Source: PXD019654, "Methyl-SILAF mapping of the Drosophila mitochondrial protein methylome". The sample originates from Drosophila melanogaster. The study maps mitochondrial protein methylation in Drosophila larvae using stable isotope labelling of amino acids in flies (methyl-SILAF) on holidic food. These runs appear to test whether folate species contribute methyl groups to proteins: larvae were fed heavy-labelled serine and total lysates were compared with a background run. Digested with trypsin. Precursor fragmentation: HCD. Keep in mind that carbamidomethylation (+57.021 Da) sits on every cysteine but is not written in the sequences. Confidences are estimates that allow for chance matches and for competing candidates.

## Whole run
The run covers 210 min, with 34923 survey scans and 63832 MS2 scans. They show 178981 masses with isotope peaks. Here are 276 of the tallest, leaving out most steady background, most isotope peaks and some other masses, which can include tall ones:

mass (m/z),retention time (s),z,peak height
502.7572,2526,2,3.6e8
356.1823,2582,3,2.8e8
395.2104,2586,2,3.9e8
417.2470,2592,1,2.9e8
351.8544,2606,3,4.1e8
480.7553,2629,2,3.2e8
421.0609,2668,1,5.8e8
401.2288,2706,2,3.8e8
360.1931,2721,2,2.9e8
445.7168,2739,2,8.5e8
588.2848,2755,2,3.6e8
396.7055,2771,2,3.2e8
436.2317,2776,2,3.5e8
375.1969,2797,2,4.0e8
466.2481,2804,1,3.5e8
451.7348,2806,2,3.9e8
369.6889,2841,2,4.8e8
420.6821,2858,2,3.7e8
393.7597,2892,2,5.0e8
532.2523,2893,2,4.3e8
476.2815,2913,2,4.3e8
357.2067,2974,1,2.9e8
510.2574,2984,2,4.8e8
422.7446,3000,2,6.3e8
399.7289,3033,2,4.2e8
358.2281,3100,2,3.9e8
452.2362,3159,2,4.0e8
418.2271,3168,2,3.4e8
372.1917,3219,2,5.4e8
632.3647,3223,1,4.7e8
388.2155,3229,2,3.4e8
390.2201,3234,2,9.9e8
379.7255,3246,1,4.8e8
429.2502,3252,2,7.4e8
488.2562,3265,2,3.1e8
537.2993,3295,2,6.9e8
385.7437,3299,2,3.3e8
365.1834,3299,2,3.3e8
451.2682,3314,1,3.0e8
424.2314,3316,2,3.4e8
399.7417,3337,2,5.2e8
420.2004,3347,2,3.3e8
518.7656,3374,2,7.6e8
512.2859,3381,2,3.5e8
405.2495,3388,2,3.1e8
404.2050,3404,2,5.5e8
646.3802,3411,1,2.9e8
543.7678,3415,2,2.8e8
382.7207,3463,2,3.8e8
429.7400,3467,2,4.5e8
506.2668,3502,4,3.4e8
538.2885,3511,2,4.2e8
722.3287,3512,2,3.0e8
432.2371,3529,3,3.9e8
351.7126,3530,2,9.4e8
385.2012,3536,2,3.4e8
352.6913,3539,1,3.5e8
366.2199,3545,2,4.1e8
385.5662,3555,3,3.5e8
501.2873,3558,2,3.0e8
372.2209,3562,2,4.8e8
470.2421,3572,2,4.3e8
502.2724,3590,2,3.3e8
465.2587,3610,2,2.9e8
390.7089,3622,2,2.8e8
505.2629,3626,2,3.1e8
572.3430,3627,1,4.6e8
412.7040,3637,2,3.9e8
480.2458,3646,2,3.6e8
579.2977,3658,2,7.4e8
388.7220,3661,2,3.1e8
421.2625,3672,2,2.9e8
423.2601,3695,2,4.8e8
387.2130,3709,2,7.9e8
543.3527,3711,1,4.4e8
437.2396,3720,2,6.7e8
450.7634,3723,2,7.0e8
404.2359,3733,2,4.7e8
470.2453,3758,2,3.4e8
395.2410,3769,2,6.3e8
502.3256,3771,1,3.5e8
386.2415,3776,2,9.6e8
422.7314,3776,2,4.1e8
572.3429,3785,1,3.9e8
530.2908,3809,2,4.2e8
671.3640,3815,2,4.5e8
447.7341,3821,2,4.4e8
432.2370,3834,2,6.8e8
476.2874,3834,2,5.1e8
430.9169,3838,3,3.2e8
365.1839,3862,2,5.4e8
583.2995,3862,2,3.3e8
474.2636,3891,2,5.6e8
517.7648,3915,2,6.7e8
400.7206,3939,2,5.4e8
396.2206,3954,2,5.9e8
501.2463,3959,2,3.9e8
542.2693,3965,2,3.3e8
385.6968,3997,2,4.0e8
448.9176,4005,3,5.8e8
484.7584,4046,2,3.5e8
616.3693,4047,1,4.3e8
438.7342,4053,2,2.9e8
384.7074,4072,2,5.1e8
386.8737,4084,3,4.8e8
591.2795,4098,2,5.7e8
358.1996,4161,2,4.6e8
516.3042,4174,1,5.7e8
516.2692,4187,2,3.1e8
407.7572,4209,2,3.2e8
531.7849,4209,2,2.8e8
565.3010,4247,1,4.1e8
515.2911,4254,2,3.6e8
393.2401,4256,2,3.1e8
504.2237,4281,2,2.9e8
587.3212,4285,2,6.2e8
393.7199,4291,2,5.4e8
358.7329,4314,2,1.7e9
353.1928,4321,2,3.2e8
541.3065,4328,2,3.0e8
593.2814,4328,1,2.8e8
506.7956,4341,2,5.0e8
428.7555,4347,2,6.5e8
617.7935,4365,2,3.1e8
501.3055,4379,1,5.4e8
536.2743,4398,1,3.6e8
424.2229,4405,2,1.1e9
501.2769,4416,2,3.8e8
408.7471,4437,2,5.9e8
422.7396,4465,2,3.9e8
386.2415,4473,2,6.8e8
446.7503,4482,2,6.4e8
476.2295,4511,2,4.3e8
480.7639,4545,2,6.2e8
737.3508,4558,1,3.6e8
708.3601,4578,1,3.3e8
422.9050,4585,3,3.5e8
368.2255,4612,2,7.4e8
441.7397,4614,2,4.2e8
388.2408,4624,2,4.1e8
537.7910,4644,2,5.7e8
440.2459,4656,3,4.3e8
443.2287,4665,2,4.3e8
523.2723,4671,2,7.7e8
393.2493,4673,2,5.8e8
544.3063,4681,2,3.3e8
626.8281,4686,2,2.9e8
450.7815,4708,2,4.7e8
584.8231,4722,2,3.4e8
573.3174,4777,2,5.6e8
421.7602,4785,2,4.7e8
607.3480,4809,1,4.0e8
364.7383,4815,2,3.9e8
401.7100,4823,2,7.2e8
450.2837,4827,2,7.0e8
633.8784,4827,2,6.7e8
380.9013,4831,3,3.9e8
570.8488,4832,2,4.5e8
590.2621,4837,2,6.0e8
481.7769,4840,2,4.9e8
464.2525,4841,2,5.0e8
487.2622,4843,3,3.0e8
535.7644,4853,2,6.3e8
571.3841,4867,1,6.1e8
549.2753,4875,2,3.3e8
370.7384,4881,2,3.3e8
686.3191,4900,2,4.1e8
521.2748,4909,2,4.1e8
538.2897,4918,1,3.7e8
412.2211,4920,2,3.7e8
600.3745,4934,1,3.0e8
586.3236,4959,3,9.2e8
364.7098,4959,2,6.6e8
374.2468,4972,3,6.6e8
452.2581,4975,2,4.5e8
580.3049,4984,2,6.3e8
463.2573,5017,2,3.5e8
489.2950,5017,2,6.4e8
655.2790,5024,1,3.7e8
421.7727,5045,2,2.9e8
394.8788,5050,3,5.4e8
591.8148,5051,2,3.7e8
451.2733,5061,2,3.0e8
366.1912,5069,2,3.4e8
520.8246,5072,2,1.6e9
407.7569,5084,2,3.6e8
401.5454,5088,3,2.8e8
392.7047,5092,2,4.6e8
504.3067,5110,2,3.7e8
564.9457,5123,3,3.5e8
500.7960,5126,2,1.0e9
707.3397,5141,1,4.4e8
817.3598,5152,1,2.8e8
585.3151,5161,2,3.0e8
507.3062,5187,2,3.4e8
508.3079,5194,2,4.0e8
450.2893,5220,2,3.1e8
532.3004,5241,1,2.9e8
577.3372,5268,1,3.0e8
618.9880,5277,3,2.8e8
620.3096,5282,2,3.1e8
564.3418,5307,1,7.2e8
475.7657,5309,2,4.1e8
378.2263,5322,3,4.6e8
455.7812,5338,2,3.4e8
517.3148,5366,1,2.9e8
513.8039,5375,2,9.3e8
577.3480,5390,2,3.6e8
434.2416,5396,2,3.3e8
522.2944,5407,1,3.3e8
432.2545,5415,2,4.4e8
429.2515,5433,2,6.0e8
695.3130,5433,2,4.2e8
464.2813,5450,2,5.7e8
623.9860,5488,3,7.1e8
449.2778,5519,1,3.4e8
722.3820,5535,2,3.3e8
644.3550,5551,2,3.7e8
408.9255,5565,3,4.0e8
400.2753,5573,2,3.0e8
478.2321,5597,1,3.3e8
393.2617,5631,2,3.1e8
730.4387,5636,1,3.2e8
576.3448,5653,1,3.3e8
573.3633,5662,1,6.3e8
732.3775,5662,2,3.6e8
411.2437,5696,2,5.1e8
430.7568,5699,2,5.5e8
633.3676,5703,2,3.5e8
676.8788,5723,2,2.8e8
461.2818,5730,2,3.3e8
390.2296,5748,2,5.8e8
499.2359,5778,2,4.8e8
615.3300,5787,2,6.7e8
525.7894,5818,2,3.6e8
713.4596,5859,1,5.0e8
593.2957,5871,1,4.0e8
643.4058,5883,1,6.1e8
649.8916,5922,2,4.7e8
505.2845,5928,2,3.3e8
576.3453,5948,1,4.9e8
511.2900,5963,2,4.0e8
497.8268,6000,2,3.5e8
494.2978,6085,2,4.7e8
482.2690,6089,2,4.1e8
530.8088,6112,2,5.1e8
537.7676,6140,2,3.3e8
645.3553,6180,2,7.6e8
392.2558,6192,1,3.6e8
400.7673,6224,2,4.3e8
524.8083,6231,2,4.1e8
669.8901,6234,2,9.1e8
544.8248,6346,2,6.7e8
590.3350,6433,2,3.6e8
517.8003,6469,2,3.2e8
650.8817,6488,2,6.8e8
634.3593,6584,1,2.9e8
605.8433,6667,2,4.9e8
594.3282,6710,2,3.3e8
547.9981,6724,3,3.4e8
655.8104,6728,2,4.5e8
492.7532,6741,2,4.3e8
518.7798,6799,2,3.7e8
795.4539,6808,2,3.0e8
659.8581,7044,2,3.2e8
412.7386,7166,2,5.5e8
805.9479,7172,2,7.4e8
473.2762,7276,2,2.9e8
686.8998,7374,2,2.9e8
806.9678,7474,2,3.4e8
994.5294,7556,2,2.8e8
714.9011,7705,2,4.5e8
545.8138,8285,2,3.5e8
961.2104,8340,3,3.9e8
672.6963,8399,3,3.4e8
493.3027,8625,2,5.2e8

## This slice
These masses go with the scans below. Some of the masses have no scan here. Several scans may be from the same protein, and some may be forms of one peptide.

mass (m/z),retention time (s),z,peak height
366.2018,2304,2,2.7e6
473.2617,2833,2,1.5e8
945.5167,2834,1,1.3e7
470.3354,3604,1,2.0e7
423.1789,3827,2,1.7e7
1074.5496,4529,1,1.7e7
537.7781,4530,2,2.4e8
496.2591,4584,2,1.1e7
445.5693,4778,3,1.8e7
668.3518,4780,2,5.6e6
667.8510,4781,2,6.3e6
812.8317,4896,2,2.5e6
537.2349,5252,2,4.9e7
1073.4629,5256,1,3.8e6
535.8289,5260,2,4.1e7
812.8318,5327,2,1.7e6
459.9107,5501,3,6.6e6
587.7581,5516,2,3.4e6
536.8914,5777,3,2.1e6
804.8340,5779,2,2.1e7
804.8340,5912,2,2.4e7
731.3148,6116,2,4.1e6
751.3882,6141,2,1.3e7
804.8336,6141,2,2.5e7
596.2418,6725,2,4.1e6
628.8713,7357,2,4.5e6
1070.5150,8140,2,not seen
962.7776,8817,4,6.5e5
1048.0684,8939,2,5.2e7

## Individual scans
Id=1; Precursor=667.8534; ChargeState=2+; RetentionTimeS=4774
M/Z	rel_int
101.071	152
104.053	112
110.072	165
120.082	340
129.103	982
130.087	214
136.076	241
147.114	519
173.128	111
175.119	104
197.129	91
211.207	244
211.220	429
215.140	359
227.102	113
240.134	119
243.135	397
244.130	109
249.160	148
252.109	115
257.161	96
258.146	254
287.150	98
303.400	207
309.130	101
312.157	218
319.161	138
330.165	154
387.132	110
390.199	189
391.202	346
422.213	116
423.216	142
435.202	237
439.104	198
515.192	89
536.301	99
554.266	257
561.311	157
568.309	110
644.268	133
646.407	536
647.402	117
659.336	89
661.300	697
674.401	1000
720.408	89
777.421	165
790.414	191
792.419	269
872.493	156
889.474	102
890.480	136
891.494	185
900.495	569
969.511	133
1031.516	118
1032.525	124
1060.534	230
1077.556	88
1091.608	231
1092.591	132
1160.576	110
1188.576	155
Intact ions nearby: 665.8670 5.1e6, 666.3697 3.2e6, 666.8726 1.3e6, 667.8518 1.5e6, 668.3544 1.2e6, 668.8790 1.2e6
Assignment: FRGLSIPECQK (prob. 99%)
From: Probable citrate synthase, mitochondrial (Cs1, Q9W401)
Peak assignments: 101.071: imm Q; 120.082: imm F; 129.103: y1-H2O; 130.087: y1-NH3; 147.114: y1; 257.161: y2-H2O; 258.146: y2-NH3; 287.150: b2-NH3; 387.132: internal-PEC; 422.213: y7-H2O^2; 435.202: y3; 515.192: internal-PECQ; 561.311: b5; 644.268: y5-NH3; 646.407: a6; 659.336: parent-NH3^2; 661.300: y5; 674.401: b6; 900.495: b8; 1031.516: y9; 1032.525: a9; 1060.534: b9; 1188.576: b10

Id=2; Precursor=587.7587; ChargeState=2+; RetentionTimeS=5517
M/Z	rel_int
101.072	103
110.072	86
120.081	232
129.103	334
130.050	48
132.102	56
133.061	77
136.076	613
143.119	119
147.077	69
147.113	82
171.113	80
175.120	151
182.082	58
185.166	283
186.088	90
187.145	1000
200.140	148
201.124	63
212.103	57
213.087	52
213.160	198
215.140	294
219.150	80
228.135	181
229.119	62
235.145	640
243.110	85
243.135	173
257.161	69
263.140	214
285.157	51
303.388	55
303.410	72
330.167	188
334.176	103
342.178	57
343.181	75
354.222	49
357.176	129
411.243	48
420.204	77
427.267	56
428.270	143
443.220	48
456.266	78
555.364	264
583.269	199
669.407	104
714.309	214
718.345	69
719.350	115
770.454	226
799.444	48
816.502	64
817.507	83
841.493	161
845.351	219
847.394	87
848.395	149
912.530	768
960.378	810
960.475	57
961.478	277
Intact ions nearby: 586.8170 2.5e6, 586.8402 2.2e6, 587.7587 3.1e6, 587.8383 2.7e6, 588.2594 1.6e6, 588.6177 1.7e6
Assignment: TIDMMYGGMR (prob. 99%)
From: Probable citrate synthase, mitochondrial (Cs1, Q9W401)
Peak assignments: 136.076: imm Y; 175.120: y1; 187.145: a2; 215.140: b2; 330.167: b3; 420.204: y4; 583.269: y5; 714.309: y6; 845.351: y7; 960.378: y8

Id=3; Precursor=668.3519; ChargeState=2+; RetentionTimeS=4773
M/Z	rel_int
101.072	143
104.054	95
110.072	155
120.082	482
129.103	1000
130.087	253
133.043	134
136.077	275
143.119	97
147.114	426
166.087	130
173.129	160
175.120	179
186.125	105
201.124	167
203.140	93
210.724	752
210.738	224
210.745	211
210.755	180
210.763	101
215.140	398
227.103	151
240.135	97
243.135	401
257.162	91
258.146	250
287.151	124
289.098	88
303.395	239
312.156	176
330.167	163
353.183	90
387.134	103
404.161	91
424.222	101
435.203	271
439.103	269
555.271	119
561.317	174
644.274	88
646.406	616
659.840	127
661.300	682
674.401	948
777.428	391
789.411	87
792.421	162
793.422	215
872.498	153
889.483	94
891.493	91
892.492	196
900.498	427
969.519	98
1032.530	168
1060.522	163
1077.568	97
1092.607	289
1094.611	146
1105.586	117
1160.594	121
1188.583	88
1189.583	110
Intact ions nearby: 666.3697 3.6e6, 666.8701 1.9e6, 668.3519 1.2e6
Assignment: FRGLSIPECQK via the M+1 peak (prob. 99%)
From: Probable citrate synthase, mitochondrial (Cs1, Q9W401)
Peak assignments: 101.072: imm Q; 120.082: imm F; 129.103: y1-H2O; 130.087: y1-NH3; 133.043: imm C(cam); 147.114: y1; 257.162: y2-H2O; 258.146: y2-NH3; 287.151: b2-NH3; 387.134: internal-PEC; 435.203: y3; 561.317: b5; 644.274: y5-NH3; 646.406: a6; 661.300: y5; 674.401: b6; 872.498: a8; 900.498: b8; 1032.530: a9; 1060.522: b9; 1160.594: a10; 1188.583: b10; 1189.583: b10 13C

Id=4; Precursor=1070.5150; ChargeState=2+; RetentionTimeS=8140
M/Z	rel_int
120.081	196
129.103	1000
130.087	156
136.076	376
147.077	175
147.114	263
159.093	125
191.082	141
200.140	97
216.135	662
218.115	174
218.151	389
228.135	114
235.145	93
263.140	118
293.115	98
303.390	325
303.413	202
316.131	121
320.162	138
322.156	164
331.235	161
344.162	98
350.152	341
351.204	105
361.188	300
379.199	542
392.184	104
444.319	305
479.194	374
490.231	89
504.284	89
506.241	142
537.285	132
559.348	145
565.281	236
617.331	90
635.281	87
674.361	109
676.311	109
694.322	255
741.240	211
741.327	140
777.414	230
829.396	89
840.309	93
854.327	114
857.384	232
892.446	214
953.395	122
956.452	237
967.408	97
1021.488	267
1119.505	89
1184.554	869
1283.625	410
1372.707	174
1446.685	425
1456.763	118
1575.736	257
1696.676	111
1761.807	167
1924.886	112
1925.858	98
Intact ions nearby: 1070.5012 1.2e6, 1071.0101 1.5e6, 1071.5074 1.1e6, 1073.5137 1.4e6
Assignment: SKYWEYVYEDSMDLIAK (prob. 90%)
From: Probable citrate synthase, mitochondrial (Cs1, Q9W401)
Peak assignments: 129.103: y1-H2O; 130.087: y1-NH3; 136.076: imm Y; 147.114: y1; 159.093: imm W; 200.140: y2-H2O; 216.135: b2; 218.151: y2; 235.145: internal-YV-CO; 263.140: internal-YV; 293.115: internal-EY; 316.131: internal-WE; 322.156: internal-YW-CO; 331.235: y3; 350.152: internal-YW; 351.204: a3; 361.188: b3-H2O; 379.199: b3; 392.184: internal-EYV; 444.319: y4; 479.194: internal-YWE; 537.285: a4; 559.348: y5; 565.281: b4; 676.311: b5-H2O; 694.322: b5; 777.414: y7; 829.396: a6; 857.384: b6; 892.446: y8; 956.452: b7; 1021.488: y9; 1184.554: y10; 1283.625: y11; 1446.685: y12; 1575.736: y13; 1696.676: b13; 1761.807: y14; 1924.886: y15

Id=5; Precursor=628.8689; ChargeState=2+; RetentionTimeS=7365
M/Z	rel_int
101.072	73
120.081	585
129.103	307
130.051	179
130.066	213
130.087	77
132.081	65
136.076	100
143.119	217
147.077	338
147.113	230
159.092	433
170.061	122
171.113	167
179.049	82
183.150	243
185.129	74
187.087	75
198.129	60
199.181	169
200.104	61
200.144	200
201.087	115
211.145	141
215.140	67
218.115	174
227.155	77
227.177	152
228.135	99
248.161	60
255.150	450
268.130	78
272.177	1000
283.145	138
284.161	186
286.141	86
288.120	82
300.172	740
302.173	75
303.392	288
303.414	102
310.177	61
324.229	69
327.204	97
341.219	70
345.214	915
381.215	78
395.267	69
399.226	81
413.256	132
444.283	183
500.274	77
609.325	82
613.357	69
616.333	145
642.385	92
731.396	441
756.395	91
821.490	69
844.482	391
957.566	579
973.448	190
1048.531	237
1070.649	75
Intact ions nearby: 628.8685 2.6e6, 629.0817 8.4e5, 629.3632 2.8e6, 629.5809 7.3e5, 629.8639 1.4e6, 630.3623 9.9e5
Assignment: WLLLTGEVPTK (prob. 99%)
From: Probable citrate synthase, mitochondrial (Cs1, Q9W401)
Peak assignments: 129.103: y1-H2O; 130.087: y1-NH3; 147.113: y1; 159.092: imm W; 199.181: internal-LL-CO; 215.140: internal-LT; 227.177: internal-LL; 248.161: y2; 268.130: internal-GEV-H2O; 272.177: a2; 286.141: internal-GEV; 288.120: internal-TGE; 300.172: b2; 327.204: y3-H2O; 345.214: y3; 413.256: b3; 444.283: y4; 731.396: y7; 844.482: y8; 957.566: y9; 1070.649: y10

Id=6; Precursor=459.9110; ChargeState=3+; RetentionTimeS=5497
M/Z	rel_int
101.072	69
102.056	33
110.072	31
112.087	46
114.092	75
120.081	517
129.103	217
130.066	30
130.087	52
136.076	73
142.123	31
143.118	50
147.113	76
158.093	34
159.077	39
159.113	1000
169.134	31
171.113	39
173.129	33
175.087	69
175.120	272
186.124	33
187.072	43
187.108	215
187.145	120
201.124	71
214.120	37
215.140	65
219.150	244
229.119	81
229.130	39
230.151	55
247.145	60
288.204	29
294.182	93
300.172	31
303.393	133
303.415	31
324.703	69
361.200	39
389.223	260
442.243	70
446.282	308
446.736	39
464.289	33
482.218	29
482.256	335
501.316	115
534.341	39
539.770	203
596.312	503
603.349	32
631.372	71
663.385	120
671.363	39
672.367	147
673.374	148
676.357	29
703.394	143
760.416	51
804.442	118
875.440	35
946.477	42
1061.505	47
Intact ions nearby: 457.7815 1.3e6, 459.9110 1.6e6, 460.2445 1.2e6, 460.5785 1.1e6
Assignment: SVLDADEGIRFR (prob. 99%)
From: Probable citrate synthase, mitochondrial (Cs1, Q9W401)
Peak assignments: 102.056: imm E; 112.087: imm R-NH3; 120.081: imm F; 143.118: internal-GI-CO; 158.093: y1-NH3; 159.077: internal-DA-CO; 159.113: a2; 171.113: internal-GI; 175.120: y1; 187.072: internal-DA; 187.108: b2; 201.124: internal-LD-CO; 229.119: internal-LD; 324.703: y5^2; 389.223: y6^2; 446.736: y7^2; 482.256: y8^2; 539.770: y9^2; 596.312: y10^2; 631.372: y5-NH3; 760.416: y6-NH3; 875.440: y7-NH3; 946.477: y8-NH3; 1061.505: y9-NH3

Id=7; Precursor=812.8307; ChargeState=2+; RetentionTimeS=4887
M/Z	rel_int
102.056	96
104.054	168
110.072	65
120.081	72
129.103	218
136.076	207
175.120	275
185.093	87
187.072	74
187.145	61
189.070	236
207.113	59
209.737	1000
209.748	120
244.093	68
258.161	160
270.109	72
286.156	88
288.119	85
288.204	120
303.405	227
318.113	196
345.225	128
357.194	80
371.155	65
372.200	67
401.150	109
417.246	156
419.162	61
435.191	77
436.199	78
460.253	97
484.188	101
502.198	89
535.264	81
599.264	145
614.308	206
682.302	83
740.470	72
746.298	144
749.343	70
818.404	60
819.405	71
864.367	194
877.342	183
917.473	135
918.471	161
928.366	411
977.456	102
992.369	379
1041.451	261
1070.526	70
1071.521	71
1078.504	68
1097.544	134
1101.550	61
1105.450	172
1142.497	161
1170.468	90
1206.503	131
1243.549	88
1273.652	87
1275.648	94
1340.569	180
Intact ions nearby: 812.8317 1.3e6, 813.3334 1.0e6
Assignment: MGETTIDMM(ox)YGGM(ox)R (prob. 95%)
From: Probable citrate synthase, mitochondrial (Cs1, Q9W401)
Peak assignments: 102.056: imm E; 104.054: imm M; 136.076: imm Y; 175.120: y1; 189.070: b2; 270.109: internal-GET-H2O; 288.119: internal-GET; 318.113: b3; 372.200: y4-CH4SO; 401.150: b4-H2O; 419.162: b4; 436.199: y4; 502.198: b5-H2O; 535.264: y5-CH4SO; 599.264: y5; 682.302: y6-CH4SO; 746.298: y6; 877.342: y7; 928.366: y8-CH4SO; 992.369: y8; 1041.451: y9-CH4SO; 1105.450: y9; 1142.497: y10-CH4SO; 1206.503: y10; 1243.549: y11-CH4SO

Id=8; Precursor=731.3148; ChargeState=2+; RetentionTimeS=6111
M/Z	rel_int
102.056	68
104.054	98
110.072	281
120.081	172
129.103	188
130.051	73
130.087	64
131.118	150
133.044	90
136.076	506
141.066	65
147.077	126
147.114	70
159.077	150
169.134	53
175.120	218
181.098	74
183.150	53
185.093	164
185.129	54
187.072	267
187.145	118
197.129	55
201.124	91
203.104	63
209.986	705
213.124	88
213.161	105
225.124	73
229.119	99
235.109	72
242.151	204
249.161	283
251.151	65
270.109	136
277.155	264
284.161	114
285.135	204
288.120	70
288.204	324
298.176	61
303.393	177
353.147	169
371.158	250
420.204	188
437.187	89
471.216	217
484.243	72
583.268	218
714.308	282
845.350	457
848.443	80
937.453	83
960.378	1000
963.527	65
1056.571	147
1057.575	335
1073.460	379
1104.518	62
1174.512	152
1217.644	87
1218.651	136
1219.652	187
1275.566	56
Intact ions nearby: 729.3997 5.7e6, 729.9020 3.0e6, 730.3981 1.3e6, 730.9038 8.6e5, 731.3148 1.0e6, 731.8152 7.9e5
Compared with scan 2, this peptide measures about 287.11 Da heavier. The peaks in common include that scan's y1, y4, y5, y6, y7 and y8.
Assignment: GETTIDMMYGGMR (prob. 99%)
From: Probable citrate synthase, mitochondrial (Cs1, Q9W401)
Peak assignments: 102.056: imm E; 104.054: imm M; 136.076: imm Y; 159.077: a2; 175.120: y1; 185.093: internal-TT-H2O; 187.072: b2; 201.124: internal-ID-CO; 203.104: internal-TT; 229.119: internal-ID; 270.109: b3-H2O; 288.120: b3; 371.158: b4-H2O; 420.204: y4; 484.243: b5-H2O; 583.268: y5; 714.308: y6; 845.350: y7; 960.378: y8; 1073.460: y9; 1174.512: y10; 1275.566: y11

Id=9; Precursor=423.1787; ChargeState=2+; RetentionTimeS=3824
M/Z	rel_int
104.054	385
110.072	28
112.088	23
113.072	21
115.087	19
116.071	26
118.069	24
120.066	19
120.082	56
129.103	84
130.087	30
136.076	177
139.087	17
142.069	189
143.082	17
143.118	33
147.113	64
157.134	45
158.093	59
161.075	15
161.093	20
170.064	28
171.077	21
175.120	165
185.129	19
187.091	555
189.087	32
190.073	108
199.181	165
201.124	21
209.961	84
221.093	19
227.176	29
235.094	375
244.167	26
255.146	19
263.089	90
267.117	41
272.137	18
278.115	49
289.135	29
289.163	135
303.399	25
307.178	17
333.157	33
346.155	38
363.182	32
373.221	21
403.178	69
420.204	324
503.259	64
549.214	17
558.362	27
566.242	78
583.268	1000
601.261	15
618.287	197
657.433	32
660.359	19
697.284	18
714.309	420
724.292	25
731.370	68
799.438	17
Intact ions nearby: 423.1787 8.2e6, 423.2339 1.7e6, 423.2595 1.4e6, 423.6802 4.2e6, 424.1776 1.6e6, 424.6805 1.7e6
Compared with scan 2, this peptide measures about 329.16 Da lighter. Recurring here: scan 2's y1, y4, y5 and y6.
Assignment: MMYGGMR (prob. 99%)
From: Probable citrate synthase, mitochondrial (Cs1, Q9W401)
Peak assignments: 104.054: imm M; 112.088: imm R-NH3; 136.076: imm Y; 158.093: y1-NH3; 175.120: y1; 221.093: internal-YG; 235.094: a2; 263.089: b2; 278.115: internal-YGG; 289.135: y2-NH3; 346.155: y3-NH3; 363.182: y3; 403.178: y4-NH3; 420.204: y4; 566.242: y5-NH3; 583.268: y5; 697.284: y6-NH3; 714.309: y6

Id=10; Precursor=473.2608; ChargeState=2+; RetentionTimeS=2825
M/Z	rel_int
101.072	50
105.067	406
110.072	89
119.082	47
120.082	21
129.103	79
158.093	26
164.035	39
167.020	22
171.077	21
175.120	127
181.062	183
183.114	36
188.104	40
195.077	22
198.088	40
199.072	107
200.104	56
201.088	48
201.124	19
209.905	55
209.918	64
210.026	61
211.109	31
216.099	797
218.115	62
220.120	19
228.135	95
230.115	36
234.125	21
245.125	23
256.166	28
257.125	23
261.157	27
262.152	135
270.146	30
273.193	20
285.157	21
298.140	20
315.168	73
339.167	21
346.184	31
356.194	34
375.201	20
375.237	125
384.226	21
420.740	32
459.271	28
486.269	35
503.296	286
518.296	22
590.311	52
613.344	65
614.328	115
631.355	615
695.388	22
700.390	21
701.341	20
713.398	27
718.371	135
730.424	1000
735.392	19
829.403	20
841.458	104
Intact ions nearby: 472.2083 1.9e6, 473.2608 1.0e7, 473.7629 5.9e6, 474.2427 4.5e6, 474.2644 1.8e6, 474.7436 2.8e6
Assignment: SQVQQLSR (prob. 99%)
From: Probable citrate synthase, mitochondrial (Cs1, Q9W401)
Peak assignments: 101.072: imm Q; 158.093: y1-NH3; 175.120: y1; 183.114: internal-LS-H2O; 188.104: a2; 198.088: b2-H2O; 199.072: b2-NH3; 201.124: internal-LS; 216.099: b2; 228.135: internal-QV; 245.125: y2-NH3; 257.125: internal-QQ; 262.152: y2; 298.140: b3-NH3; 315.168: b3; 356.194: internal-QVQ; 375.237: y3; 420.740: y7-H2O^2; 486.269: y4-NH3; 503.296: y4; 613.344: y5-H2O; 614.328: y5-NH3; 631.355: y5; 713.398: y6-NH3; 730.424: y6; 841.458: y7-NH3

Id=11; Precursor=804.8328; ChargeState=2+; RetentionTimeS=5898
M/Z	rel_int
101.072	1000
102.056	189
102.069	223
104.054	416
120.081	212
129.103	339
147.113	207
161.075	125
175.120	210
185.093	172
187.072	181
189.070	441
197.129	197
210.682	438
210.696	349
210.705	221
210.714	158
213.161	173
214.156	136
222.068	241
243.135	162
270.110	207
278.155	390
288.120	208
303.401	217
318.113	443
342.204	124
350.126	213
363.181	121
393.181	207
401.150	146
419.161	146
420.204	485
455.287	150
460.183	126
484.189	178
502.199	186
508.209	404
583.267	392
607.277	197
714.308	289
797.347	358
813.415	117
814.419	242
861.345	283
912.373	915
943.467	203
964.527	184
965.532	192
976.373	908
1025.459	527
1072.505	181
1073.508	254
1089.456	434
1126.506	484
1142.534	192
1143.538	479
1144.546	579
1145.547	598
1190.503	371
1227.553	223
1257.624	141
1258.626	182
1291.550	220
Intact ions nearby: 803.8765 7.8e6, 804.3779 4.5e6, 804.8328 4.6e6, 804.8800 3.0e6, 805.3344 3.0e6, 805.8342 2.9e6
Relative to scan 7, the neutral mass is about 16.00 Da lighter. Recurring here: scan 7's b2, b3, b4 and y1. Shifted by that mass: that scan's y4 to 420.204, y5 to 583.267, y7 to 861.345, y8 to 976.373, y9 to 1089.456.
Assignment: MGETTIDM(ox)MYGGMR (prob. 95%)
From: Probable citrate synthase, mitochondrial (Cs1, Q9W401)
Peak assignments: 102.056: imm E; 104.054: imm M; 161.075: a2; 175.120: y1; 189.070: b2; 270.110: internal-GET-H2O; 288.120: internal-GET; 318.113: b3; 363.181: y3; 401.150: b4-H2O; 419.161: b4; 420.204: y4; 502.199: b5-H2O; 583.267: y5; 714.308: y6; 797.347: y7-CH4SO; 861.345: y7; 912.373: y8-CH4SO; 976.373: y8; 1025.459: y9-CH4SO; 1089.456: y9; 1126.506: y10-CH4SO; 1190.503: y10; 1227.553: y11-CH4SO; 1291.550: y11

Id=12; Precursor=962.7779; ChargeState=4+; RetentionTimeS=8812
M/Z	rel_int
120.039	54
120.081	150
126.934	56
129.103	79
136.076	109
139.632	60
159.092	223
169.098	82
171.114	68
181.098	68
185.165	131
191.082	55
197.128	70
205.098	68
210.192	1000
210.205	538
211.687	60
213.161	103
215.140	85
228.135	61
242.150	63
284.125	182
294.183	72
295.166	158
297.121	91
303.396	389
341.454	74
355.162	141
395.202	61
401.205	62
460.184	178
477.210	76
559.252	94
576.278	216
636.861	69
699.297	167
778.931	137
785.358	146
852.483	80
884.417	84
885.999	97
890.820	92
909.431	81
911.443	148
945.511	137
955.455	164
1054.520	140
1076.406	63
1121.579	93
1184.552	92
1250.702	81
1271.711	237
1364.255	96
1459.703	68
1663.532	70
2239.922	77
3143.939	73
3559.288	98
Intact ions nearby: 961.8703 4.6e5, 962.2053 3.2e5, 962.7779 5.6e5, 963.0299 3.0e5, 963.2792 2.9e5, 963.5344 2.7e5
Assignment: VLPAADGGTEPLPEGLFWLLLTGEVPTKSQVQQLSR via the M+1 peak (prob. 60%)
From: Probable citrate synthase, mitochondrial (Cs1, Q9W401), if the peptide is right
Peak assignments: 120.081: imm F; 159.092: imm W; 185.165: a2; 213.161: b2; 284.125: internal-PEG; 355.162: internal-PAAD; 401.205: internal-LTGE; 778.931: y14^2; 885.999: y16^2; 911.443: b10; 945.511: y8; 1121.579: b12; 1250.702: y22^2; 1271.711: y11

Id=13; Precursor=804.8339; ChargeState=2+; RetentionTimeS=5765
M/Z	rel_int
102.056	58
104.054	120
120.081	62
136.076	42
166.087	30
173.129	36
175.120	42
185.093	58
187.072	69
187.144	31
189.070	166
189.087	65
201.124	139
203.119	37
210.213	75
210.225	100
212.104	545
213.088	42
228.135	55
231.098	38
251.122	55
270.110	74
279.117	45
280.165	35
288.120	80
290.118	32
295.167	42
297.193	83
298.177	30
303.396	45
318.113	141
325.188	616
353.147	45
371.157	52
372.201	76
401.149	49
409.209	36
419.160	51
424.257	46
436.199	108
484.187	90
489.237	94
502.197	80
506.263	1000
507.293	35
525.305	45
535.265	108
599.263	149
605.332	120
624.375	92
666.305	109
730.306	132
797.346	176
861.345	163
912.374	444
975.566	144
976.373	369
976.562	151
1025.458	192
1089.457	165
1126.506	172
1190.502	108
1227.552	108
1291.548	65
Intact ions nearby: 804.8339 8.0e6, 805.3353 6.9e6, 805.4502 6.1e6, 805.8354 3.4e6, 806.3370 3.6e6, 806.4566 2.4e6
Same precursor as scan 11, but 2 min earlier. A modification may sit on another residue here, which would move the fragments between the two sites. Shared peaks include scan 11's b3, b4, y1, y7, y8, y9, y10 and y11.
Assignment: MGETTIDMMYGGM(ox)R (prob. 99%)
From: Probable citrate synthase, mitochondrial (Cs1, Q9W401)
Peak assignments: 102.056: imm E; 104.054: imm M; 136.076: imm Y; 175.120: y1; 189.070: b2; 270.110: internal-GET-H2O; 288.120: internal-GET; 290.118: a3; 318.113: b3; 372.201: y4-CH4SO; 401.149: b4-H2O; 419.160: b4; 436.199: y4; 502.197: b5-H2O; 535.265: y5-CH4SO; 599.263: y5; 666.305: y6-CH4SO; 730.306: y6; 797.346: y7-CH4SO; 861.345: y7; 912.374: y8-CH4SO; 976.373: y8; 1025.458: y9-CH4SO; 1089.457: y9; 1126.506: y10-CH4SO; 1190.502: y10; 1227.552: y11-CH4SO; 1291.548: y11

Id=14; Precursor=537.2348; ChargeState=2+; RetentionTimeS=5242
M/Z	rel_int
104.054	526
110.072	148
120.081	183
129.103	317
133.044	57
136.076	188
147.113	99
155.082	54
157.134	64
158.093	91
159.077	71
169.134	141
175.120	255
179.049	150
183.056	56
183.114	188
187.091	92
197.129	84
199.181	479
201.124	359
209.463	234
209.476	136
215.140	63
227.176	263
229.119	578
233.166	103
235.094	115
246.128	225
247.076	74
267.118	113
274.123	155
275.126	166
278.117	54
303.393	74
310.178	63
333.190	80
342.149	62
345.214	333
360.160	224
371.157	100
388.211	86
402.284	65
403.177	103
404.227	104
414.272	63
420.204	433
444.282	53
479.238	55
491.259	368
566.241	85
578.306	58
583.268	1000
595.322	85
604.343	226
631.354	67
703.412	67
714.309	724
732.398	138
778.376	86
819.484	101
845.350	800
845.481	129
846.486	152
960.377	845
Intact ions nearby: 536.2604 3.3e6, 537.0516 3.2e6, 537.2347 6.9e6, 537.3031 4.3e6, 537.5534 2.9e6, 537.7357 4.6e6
Compared with scan 2, this peptide measures about 101.05 Da lighter. Recurring here: that scan's y1, y4, y5, y6, y7 and y8. Shifted by that mass: that scan's b3 to 229.119 (b2 here).
Assignment: IDMMYGGMR (prob. 99%)
From: Probable citrate synthase, mitochondrial (Cs1, Q9W401)
Peak assignments: 104.054: imm M; 136.076: imm Y; 158.093: y1-NH3; 175.120: y1; 201.124: a2; 229.119: b2; 247.076: internal-DM; 278.117: internal-YGG; 342.149: b3-H2O; 360.160: b3; 403.177: y4-NH3; 420.204: y4; 566.241: y5-NH3; 583.268: y5; 714.309: y6; 845.350: y7; 960.377: y8

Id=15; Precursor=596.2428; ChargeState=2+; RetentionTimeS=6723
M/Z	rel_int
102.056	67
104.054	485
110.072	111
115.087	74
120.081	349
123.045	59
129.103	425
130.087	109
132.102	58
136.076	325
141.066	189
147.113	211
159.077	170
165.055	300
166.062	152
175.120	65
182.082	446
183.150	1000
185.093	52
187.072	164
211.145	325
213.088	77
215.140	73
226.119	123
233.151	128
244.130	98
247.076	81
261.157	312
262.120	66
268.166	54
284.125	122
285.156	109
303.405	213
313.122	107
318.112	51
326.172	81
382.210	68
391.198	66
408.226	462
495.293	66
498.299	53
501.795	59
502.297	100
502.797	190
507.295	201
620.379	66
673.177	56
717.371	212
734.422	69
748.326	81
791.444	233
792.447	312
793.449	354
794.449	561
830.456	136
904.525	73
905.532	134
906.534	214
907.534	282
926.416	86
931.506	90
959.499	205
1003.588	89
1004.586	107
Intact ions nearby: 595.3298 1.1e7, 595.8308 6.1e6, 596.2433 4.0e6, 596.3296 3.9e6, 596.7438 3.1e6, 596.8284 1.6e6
Relative to scan 13, the neutral mass is about 417.18 Da lighter. The peaks in common include that scan's b3. Moved by the same mass: that scan's y5 to 182.082 (y1 here), y6 to 313.122 (y2 here).
Assignment: MGETTIDMMY (prob. 70%)
From: Probable citrate synthase, mitochondrial (Cs1, Q9W401), if the peptide is right
Peak assignments: 102.056: imm E; 104.054: imm M; 136.076: imm Y; 182.082: y1; 313.122: y2; 318.112: b3; 748.326: b7

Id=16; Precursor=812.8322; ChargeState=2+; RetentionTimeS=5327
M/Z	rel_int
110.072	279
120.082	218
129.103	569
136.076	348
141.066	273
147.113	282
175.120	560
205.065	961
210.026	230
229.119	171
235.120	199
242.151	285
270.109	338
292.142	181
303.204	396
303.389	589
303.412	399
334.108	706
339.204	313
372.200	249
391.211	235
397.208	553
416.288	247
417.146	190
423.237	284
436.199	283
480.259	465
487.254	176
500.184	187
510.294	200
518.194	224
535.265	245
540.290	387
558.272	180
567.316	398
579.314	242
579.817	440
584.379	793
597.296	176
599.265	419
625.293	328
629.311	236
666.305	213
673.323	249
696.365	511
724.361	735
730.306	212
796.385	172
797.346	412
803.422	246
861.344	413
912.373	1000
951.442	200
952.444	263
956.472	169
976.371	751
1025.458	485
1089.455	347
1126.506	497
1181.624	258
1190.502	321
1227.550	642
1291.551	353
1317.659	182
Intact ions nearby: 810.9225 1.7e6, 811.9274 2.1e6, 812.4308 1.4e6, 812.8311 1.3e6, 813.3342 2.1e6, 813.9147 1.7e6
Same precursor as scan 7, but 7 min later. A modification may sit on another residue here, which would move the fragments between the two sites. The peaks in common include that scan's y1, y4 and y5.
Assignment: M(ox)GETTIDMMYGGM(ox)R (prob. 99%)
From: Probable citrate synthase, mitochondrial (Cs1, Q9W401)
Peak assignments: 136.076: imm Y; 141.066: b2-CH4SO; 175.120: y1; 205.065: b2; 270.109: b3-CH4SO; 334.108: b3; 372.200: y4-CH4SO; 417.146: b4-H2O; 436.199: y4; 518.194: b5-H2O; 535.265: y5-CH4SO; 599.265: y5; 666.305: y6-CH4SO; 730.306: y6; 797.346: y7-CH4SO; 861.344: y7; 912.373: y8-CH4SO; 976.371: y8; 1025.458: y9-CH4SO; 1089.455: y9; 1126.506: y10-CH4SO; 1190.502: y10; 1227.550: y11-CH4SO; 1291.551: y11

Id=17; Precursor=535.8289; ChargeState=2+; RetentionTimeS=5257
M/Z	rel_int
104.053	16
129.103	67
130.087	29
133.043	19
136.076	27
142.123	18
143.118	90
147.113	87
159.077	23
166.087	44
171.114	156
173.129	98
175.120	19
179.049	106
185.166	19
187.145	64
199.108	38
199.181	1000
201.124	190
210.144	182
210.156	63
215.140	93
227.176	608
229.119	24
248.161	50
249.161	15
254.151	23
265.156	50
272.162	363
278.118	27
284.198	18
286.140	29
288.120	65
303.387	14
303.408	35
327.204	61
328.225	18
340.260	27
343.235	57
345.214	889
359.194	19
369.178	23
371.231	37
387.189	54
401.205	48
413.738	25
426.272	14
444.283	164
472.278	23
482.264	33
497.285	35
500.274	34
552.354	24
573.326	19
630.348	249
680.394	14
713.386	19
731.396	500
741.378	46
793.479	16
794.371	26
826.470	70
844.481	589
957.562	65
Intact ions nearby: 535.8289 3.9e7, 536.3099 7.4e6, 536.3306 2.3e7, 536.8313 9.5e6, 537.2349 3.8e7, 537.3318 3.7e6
Relative to scan 5, this peptide measures about 186.08 Da lighter. Shared peaks include scan 5's y1, y2, y3, y4, y7, y8 and y9. Moved by the same mass: scan 5's b3 to 227.176 (b2 here).
Assignment: LLLTGEVPTK (prob. 99%)
From: Probable citrate synthase, mitochondrial (Cs1, Q9W401)
Peak assignments: 129.103: y1-H2O; 130.087: y1-NH3; 147.113: y1; 159.077: internal-TG; 171.114: internal-PT-CO; 187.145: internal-LT-CO; 199.108: internal-PT; 199.181: a2; 201.124: internal-EV-CO; 215.140: internal-LT; 227.176: b2; 229.119: internal-EV; 248.161: y2; 254.151: internal-LTG-H2O; 272.162: internal-LTG; 286.140: internal-GEV; 288.120: internal-TGE; 327.204: y3-H2O; 328.225: internal-LLT; 340.260: b3; 345.214: y3; 387.189: internal-TGEV; 401.205: internal-LTGE; 413.738: y8-H2O^2; 426.272: y4-H2O; 444.283: y4; 573.326: y5; 630.348: y6; 713.386: y7-H2O; 731.396: y7; 826.470: y8-H2O; 844.481: y8; 957.562: y9

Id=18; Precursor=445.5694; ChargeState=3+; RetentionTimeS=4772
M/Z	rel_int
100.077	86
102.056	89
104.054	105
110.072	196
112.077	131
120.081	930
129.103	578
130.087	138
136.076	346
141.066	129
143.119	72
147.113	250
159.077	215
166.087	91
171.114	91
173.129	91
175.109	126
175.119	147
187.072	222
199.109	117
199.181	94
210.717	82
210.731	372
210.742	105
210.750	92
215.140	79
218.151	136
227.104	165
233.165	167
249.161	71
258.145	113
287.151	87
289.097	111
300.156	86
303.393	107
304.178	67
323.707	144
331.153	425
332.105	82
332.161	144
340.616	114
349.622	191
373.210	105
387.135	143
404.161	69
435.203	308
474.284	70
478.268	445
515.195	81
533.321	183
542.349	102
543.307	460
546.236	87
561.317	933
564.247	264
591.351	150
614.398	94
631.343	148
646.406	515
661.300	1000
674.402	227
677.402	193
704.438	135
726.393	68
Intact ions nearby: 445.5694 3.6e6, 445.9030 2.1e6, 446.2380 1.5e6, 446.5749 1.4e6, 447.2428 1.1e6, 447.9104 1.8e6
Same neutral mass as scan 1, in a different charge state and at about the same time. Recurring here: that scan's b5, b6, y1, y3 and y5.
Assignment: FRGLSIPECQK (prob. 99%)
From: Probable citrate synthase, mitochondrial (Cs1, Q9W401)
Peak assignments: 102.056: imm E; 120.081: imm F; 129.103: y1-H2O; 130.087: y1-NH3; 143.119: internal-GL-CO; 147.113: y1; 171.114: internal-GL; 199.109: internal-PE-CO; 227.104: internal-PE; 258.145: y2-NH3; 287.151: b2-NH3; 289.097: internal-CQ; 304.178: b2; 331.153: y5^2; 387.135: internal-PEC; 435.203: y3; 474.284: b4; 515.195: internal-PECQ; 533.321: a5; 543.307: b5-H2O; 546.236: y4-H2O; 561.317: b5; 564.247: y4; 646.406: a6; 661.300: y5; 674.402: b6

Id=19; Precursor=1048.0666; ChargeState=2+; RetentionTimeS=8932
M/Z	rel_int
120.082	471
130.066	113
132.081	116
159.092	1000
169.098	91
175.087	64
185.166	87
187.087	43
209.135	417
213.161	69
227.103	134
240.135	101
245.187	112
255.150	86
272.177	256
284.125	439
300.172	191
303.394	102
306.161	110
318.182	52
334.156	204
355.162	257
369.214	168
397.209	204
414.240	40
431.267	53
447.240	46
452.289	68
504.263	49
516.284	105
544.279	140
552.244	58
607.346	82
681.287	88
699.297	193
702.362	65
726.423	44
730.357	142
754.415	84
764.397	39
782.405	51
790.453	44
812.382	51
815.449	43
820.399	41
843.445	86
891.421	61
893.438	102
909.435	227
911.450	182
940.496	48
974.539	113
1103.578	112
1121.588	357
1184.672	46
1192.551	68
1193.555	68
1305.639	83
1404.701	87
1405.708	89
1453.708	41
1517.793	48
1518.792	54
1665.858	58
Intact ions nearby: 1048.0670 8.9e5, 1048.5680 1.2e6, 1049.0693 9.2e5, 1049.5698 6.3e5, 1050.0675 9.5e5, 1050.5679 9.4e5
Assignment: VLPAADGGTEPLPEGLFWLL (prob. 90%)
From: Probable citrate synthase, mitochondrial (Cs1, Q9W401)
Peak assignments: 120.082: imm F; 159.092: imm W; 185.166: a2; 213.161: b2; 240.135: internal-PAA; 245.187: y2; 284.125: internal-PEG; 318.182: internal-GLF; 355.162: internal-PAAD; 397.209: internal-LPEG; 431.267: y3; 447.240: internal-LFW; 452.289: b5; 504.263: internal-GLFW; 544.279: internal-PEGLF; 607.346: internal-PLPEGL; 730.357: internal-PEGLFW; 754.415: a9; 764.397: b9-H2O; 782.405: b9; 893.438: b10-H2O; 911.450: b10; 974.539: y8; 1103.578: b12-H2O; 1121.588: b12; 1184.672: y10; 1404.701: b15; 1405.708: b15 13C; 1517.793: b16; 1518.792: b16 13C

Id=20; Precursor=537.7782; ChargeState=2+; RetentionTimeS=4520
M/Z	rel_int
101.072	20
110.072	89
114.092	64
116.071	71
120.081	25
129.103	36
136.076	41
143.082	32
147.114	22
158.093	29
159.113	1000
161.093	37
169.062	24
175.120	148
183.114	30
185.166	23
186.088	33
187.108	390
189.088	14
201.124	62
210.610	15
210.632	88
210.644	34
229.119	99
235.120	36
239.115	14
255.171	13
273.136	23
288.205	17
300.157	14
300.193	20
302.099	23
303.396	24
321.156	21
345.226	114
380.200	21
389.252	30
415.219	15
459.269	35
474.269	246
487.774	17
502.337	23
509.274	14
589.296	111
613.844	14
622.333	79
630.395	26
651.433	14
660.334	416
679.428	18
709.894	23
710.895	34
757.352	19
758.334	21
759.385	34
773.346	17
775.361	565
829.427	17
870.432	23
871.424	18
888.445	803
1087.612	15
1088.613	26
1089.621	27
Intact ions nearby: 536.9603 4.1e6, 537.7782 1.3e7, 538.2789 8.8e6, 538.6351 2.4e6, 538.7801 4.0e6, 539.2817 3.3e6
Assignment: SVLDADEGIR (prob. 99%)
From: Probable citrate synthase, mitochondrial (Cs1, Q9W401)
Peak assignments: 158.093: y1-NH3; 159.113: a2; 175.120: y1; 187.108: b2; 201.124: internal-LD-CO; 229.119: internal-LD; 288.205: y2; 300.157: internal-LDA; 300.193: b3; 302.099: internal-DAD; 345.226: y3; 415.219: b4; 474.269: y4; 589.296: y5; 660.334: y6; 757.352: y7-H2O; 758.334: y7-NH3; 775.361: y7; 870.432: y8-H2O; 871.424: y8-NH3; 888.445: y8

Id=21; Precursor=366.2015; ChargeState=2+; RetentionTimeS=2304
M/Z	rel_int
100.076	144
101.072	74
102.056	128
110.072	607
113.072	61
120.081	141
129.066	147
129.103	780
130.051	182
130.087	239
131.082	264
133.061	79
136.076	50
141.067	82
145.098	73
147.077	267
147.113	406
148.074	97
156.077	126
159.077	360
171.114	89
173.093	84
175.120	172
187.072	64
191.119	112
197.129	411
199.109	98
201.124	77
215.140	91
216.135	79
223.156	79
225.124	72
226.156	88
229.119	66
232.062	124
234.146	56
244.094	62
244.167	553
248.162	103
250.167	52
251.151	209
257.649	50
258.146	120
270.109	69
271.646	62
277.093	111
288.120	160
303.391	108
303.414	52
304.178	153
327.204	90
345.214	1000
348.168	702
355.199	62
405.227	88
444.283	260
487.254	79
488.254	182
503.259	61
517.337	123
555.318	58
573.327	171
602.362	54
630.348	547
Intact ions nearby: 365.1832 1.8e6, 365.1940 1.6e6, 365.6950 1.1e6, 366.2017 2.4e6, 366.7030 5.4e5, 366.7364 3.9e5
Relative to scan 17, the neutral mass is about 339.25 Da lighter. Shared peaks include that scan's y1, y2, y3, y4, y5 and y6.
Assignment: TGEVPTK (prob. 99%)
From: Probable citrate synthase, mitochondrial (Cs1, Q9W401)
Peak assignments: 102.056: imm E; 129.103: y1-H2O; 130.087: y1-NH3; 131.082: a2; 141.067: b2-H2O; 147.113: y1; 159.077: b2; 248.162: y2; 270.109: b3-H2O; 288.120: b3; 327.204: y3-H2O; 345.214: y3; 444.283: y4; 555.318: y5-H2O; 573.327: y5; 630.348: y6

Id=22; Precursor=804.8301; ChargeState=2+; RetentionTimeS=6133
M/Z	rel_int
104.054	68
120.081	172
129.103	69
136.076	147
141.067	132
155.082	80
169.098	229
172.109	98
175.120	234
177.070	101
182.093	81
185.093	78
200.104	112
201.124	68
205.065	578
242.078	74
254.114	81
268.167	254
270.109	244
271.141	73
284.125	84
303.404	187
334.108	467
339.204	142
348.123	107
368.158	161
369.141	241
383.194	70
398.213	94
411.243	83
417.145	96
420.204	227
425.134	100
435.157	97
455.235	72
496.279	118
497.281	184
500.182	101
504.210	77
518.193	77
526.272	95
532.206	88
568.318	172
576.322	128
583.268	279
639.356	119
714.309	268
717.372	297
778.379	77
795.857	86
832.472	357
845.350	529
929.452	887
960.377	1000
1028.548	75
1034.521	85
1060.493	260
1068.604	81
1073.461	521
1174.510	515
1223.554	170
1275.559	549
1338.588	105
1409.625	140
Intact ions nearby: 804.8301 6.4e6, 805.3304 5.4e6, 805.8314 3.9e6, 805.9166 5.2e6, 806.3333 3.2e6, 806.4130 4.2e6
The same precursor as scan 11, but 4 min later. A modification may sit on another residue here, which would move the fragments between the two sites. Shared peaks include scan 11's y1, y4, y5 and y6.
Assignment: M(ox)GETTIDMMYGGMR (prob. 99%)
From: Probable citrate synthase, mitochondrial (Cs1, Q9W401)
Peak assignments: 104.054: imm M; 136.076: imm Y; 141.067: b2-CH4SO; 175.120: y1; 177.070: a2; 205.065: b2; 270.109: b3-CH4SO; 334.108: b3; 417.145: b4-H2O; 420.204: y4; 435.157: b4; 518.193: b5-H2O; 583.268: y5; 714.309: y6; 845.350: y7; 960.377: y8; 1073.461: y9; 1174.510: y10; 1275.559: y11

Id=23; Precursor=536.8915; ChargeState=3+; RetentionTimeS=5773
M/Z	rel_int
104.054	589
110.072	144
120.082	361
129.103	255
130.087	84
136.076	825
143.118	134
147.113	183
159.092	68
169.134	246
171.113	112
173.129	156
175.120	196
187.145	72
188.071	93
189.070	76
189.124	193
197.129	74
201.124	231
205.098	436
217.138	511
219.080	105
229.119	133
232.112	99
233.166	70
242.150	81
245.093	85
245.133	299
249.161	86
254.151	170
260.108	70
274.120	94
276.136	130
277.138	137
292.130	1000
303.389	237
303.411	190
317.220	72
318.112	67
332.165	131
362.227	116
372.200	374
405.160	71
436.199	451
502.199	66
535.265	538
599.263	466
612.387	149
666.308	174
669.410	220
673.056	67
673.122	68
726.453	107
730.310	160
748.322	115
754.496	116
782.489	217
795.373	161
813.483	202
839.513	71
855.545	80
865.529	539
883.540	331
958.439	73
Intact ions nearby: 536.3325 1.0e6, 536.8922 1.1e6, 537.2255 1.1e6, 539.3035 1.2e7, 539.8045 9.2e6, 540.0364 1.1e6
The same neutral mass as scan 13, in a different charge state and at about the same time. Recurring here: that scan's b2, b3, y1, y4, y5 and y6.
Assignment: MGETTIDMMYGGM(ox)R (prob. 99%)
From: Probable citrate synthase, mitochondrial (Cs1, Q9W401)
Peak assignments: 104.054: imm M; 136.076: imm Y; 175.120: y1; 189.070: b2; 318.112: b3; 372.200: y4-CH4SO; 436.199: y4; 502.199: b5-H2O; 535.265: y5-CH4SO; 599.263: y5; 666.308: y6-CH4SO; 730.310: y6; 748.322: b7

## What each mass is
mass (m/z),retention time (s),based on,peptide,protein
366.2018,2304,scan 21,TGEVPTK,Cs1
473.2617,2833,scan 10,SQVQQLSR,Cs1
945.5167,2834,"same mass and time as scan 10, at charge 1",SQVQQLSR,Cs1
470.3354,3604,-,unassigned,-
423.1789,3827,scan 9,MMYGGMR,Cs1
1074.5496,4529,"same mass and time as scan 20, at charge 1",SVLDADEGIR,Cs1
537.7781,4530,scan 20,SVLDADEGIR,Cs1
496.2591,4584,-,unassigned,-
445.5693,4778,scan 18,FRGLSIPECQK,Cs1
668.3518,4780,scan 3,FRGLSIPECQK via the M+1 peak,Cs1
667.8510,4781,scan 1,FRGLSIPECQK,Cs1
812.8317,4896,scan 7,MGETTIDMM(ox)YGGM(ox)R,Cs1
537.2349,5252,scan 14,IDMMYGGMR,Cs1
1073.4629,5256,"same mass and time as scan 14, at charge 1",IDMMYGGMR,Cs1
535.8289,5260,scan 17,LLLTGEVPTK,Cs1
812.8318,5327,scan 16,M(ox)GETTIDMMYGGM(ox)R,Cs1
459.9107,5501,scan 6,SVLDADEGIRFR,Cs1
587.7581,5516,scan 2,TIDMMYGGMR,Cs1
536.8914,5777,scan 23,MGETTIDMMYGGM(ox)R,Cs1
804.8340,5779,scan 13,MGETTIDMMYGGM(ox)R,Cs1
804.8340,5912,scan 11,MGETTIDM(ox)MYGGMR,Cs1
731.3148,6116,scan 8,GETTIDMMYGGMR,Cs1
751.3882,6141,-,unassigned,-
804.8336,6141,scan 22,M(ox)GETTIDMMYGGMR,Cs1
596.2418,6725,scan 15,MGETTIDMMY (uncertain),"Cs1, if the peptide is right"
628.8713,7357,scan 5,WLLLTGEVPTK,Cs1
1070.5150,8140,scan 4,SKYWEYVYEDSMDLIAK,Cs1
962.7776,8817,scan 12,VLPAADGGTEPLPEGLFWLLLTGEVPTKSQVQQLSR via the M+1 peak (uncertain),"Cs1, if the peptide is right"
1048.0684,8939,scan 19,VLPAADGGTEPLPEGLFWLL,Cs1

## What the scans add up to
- Scans 1, 2, 3, 4, 5, 6, 7, 8, 9, 10, 11, 13, 14, 16, 17, 18, 19, 20, 21, 22 and 23: 14 peptides of Probable citrate synthase, mitochondrial (Cs1, Q9W401). These scans cover residues 61-74, 84-140 and 193-209 of its 464 residues. Scans 12 and 15 may belong here too.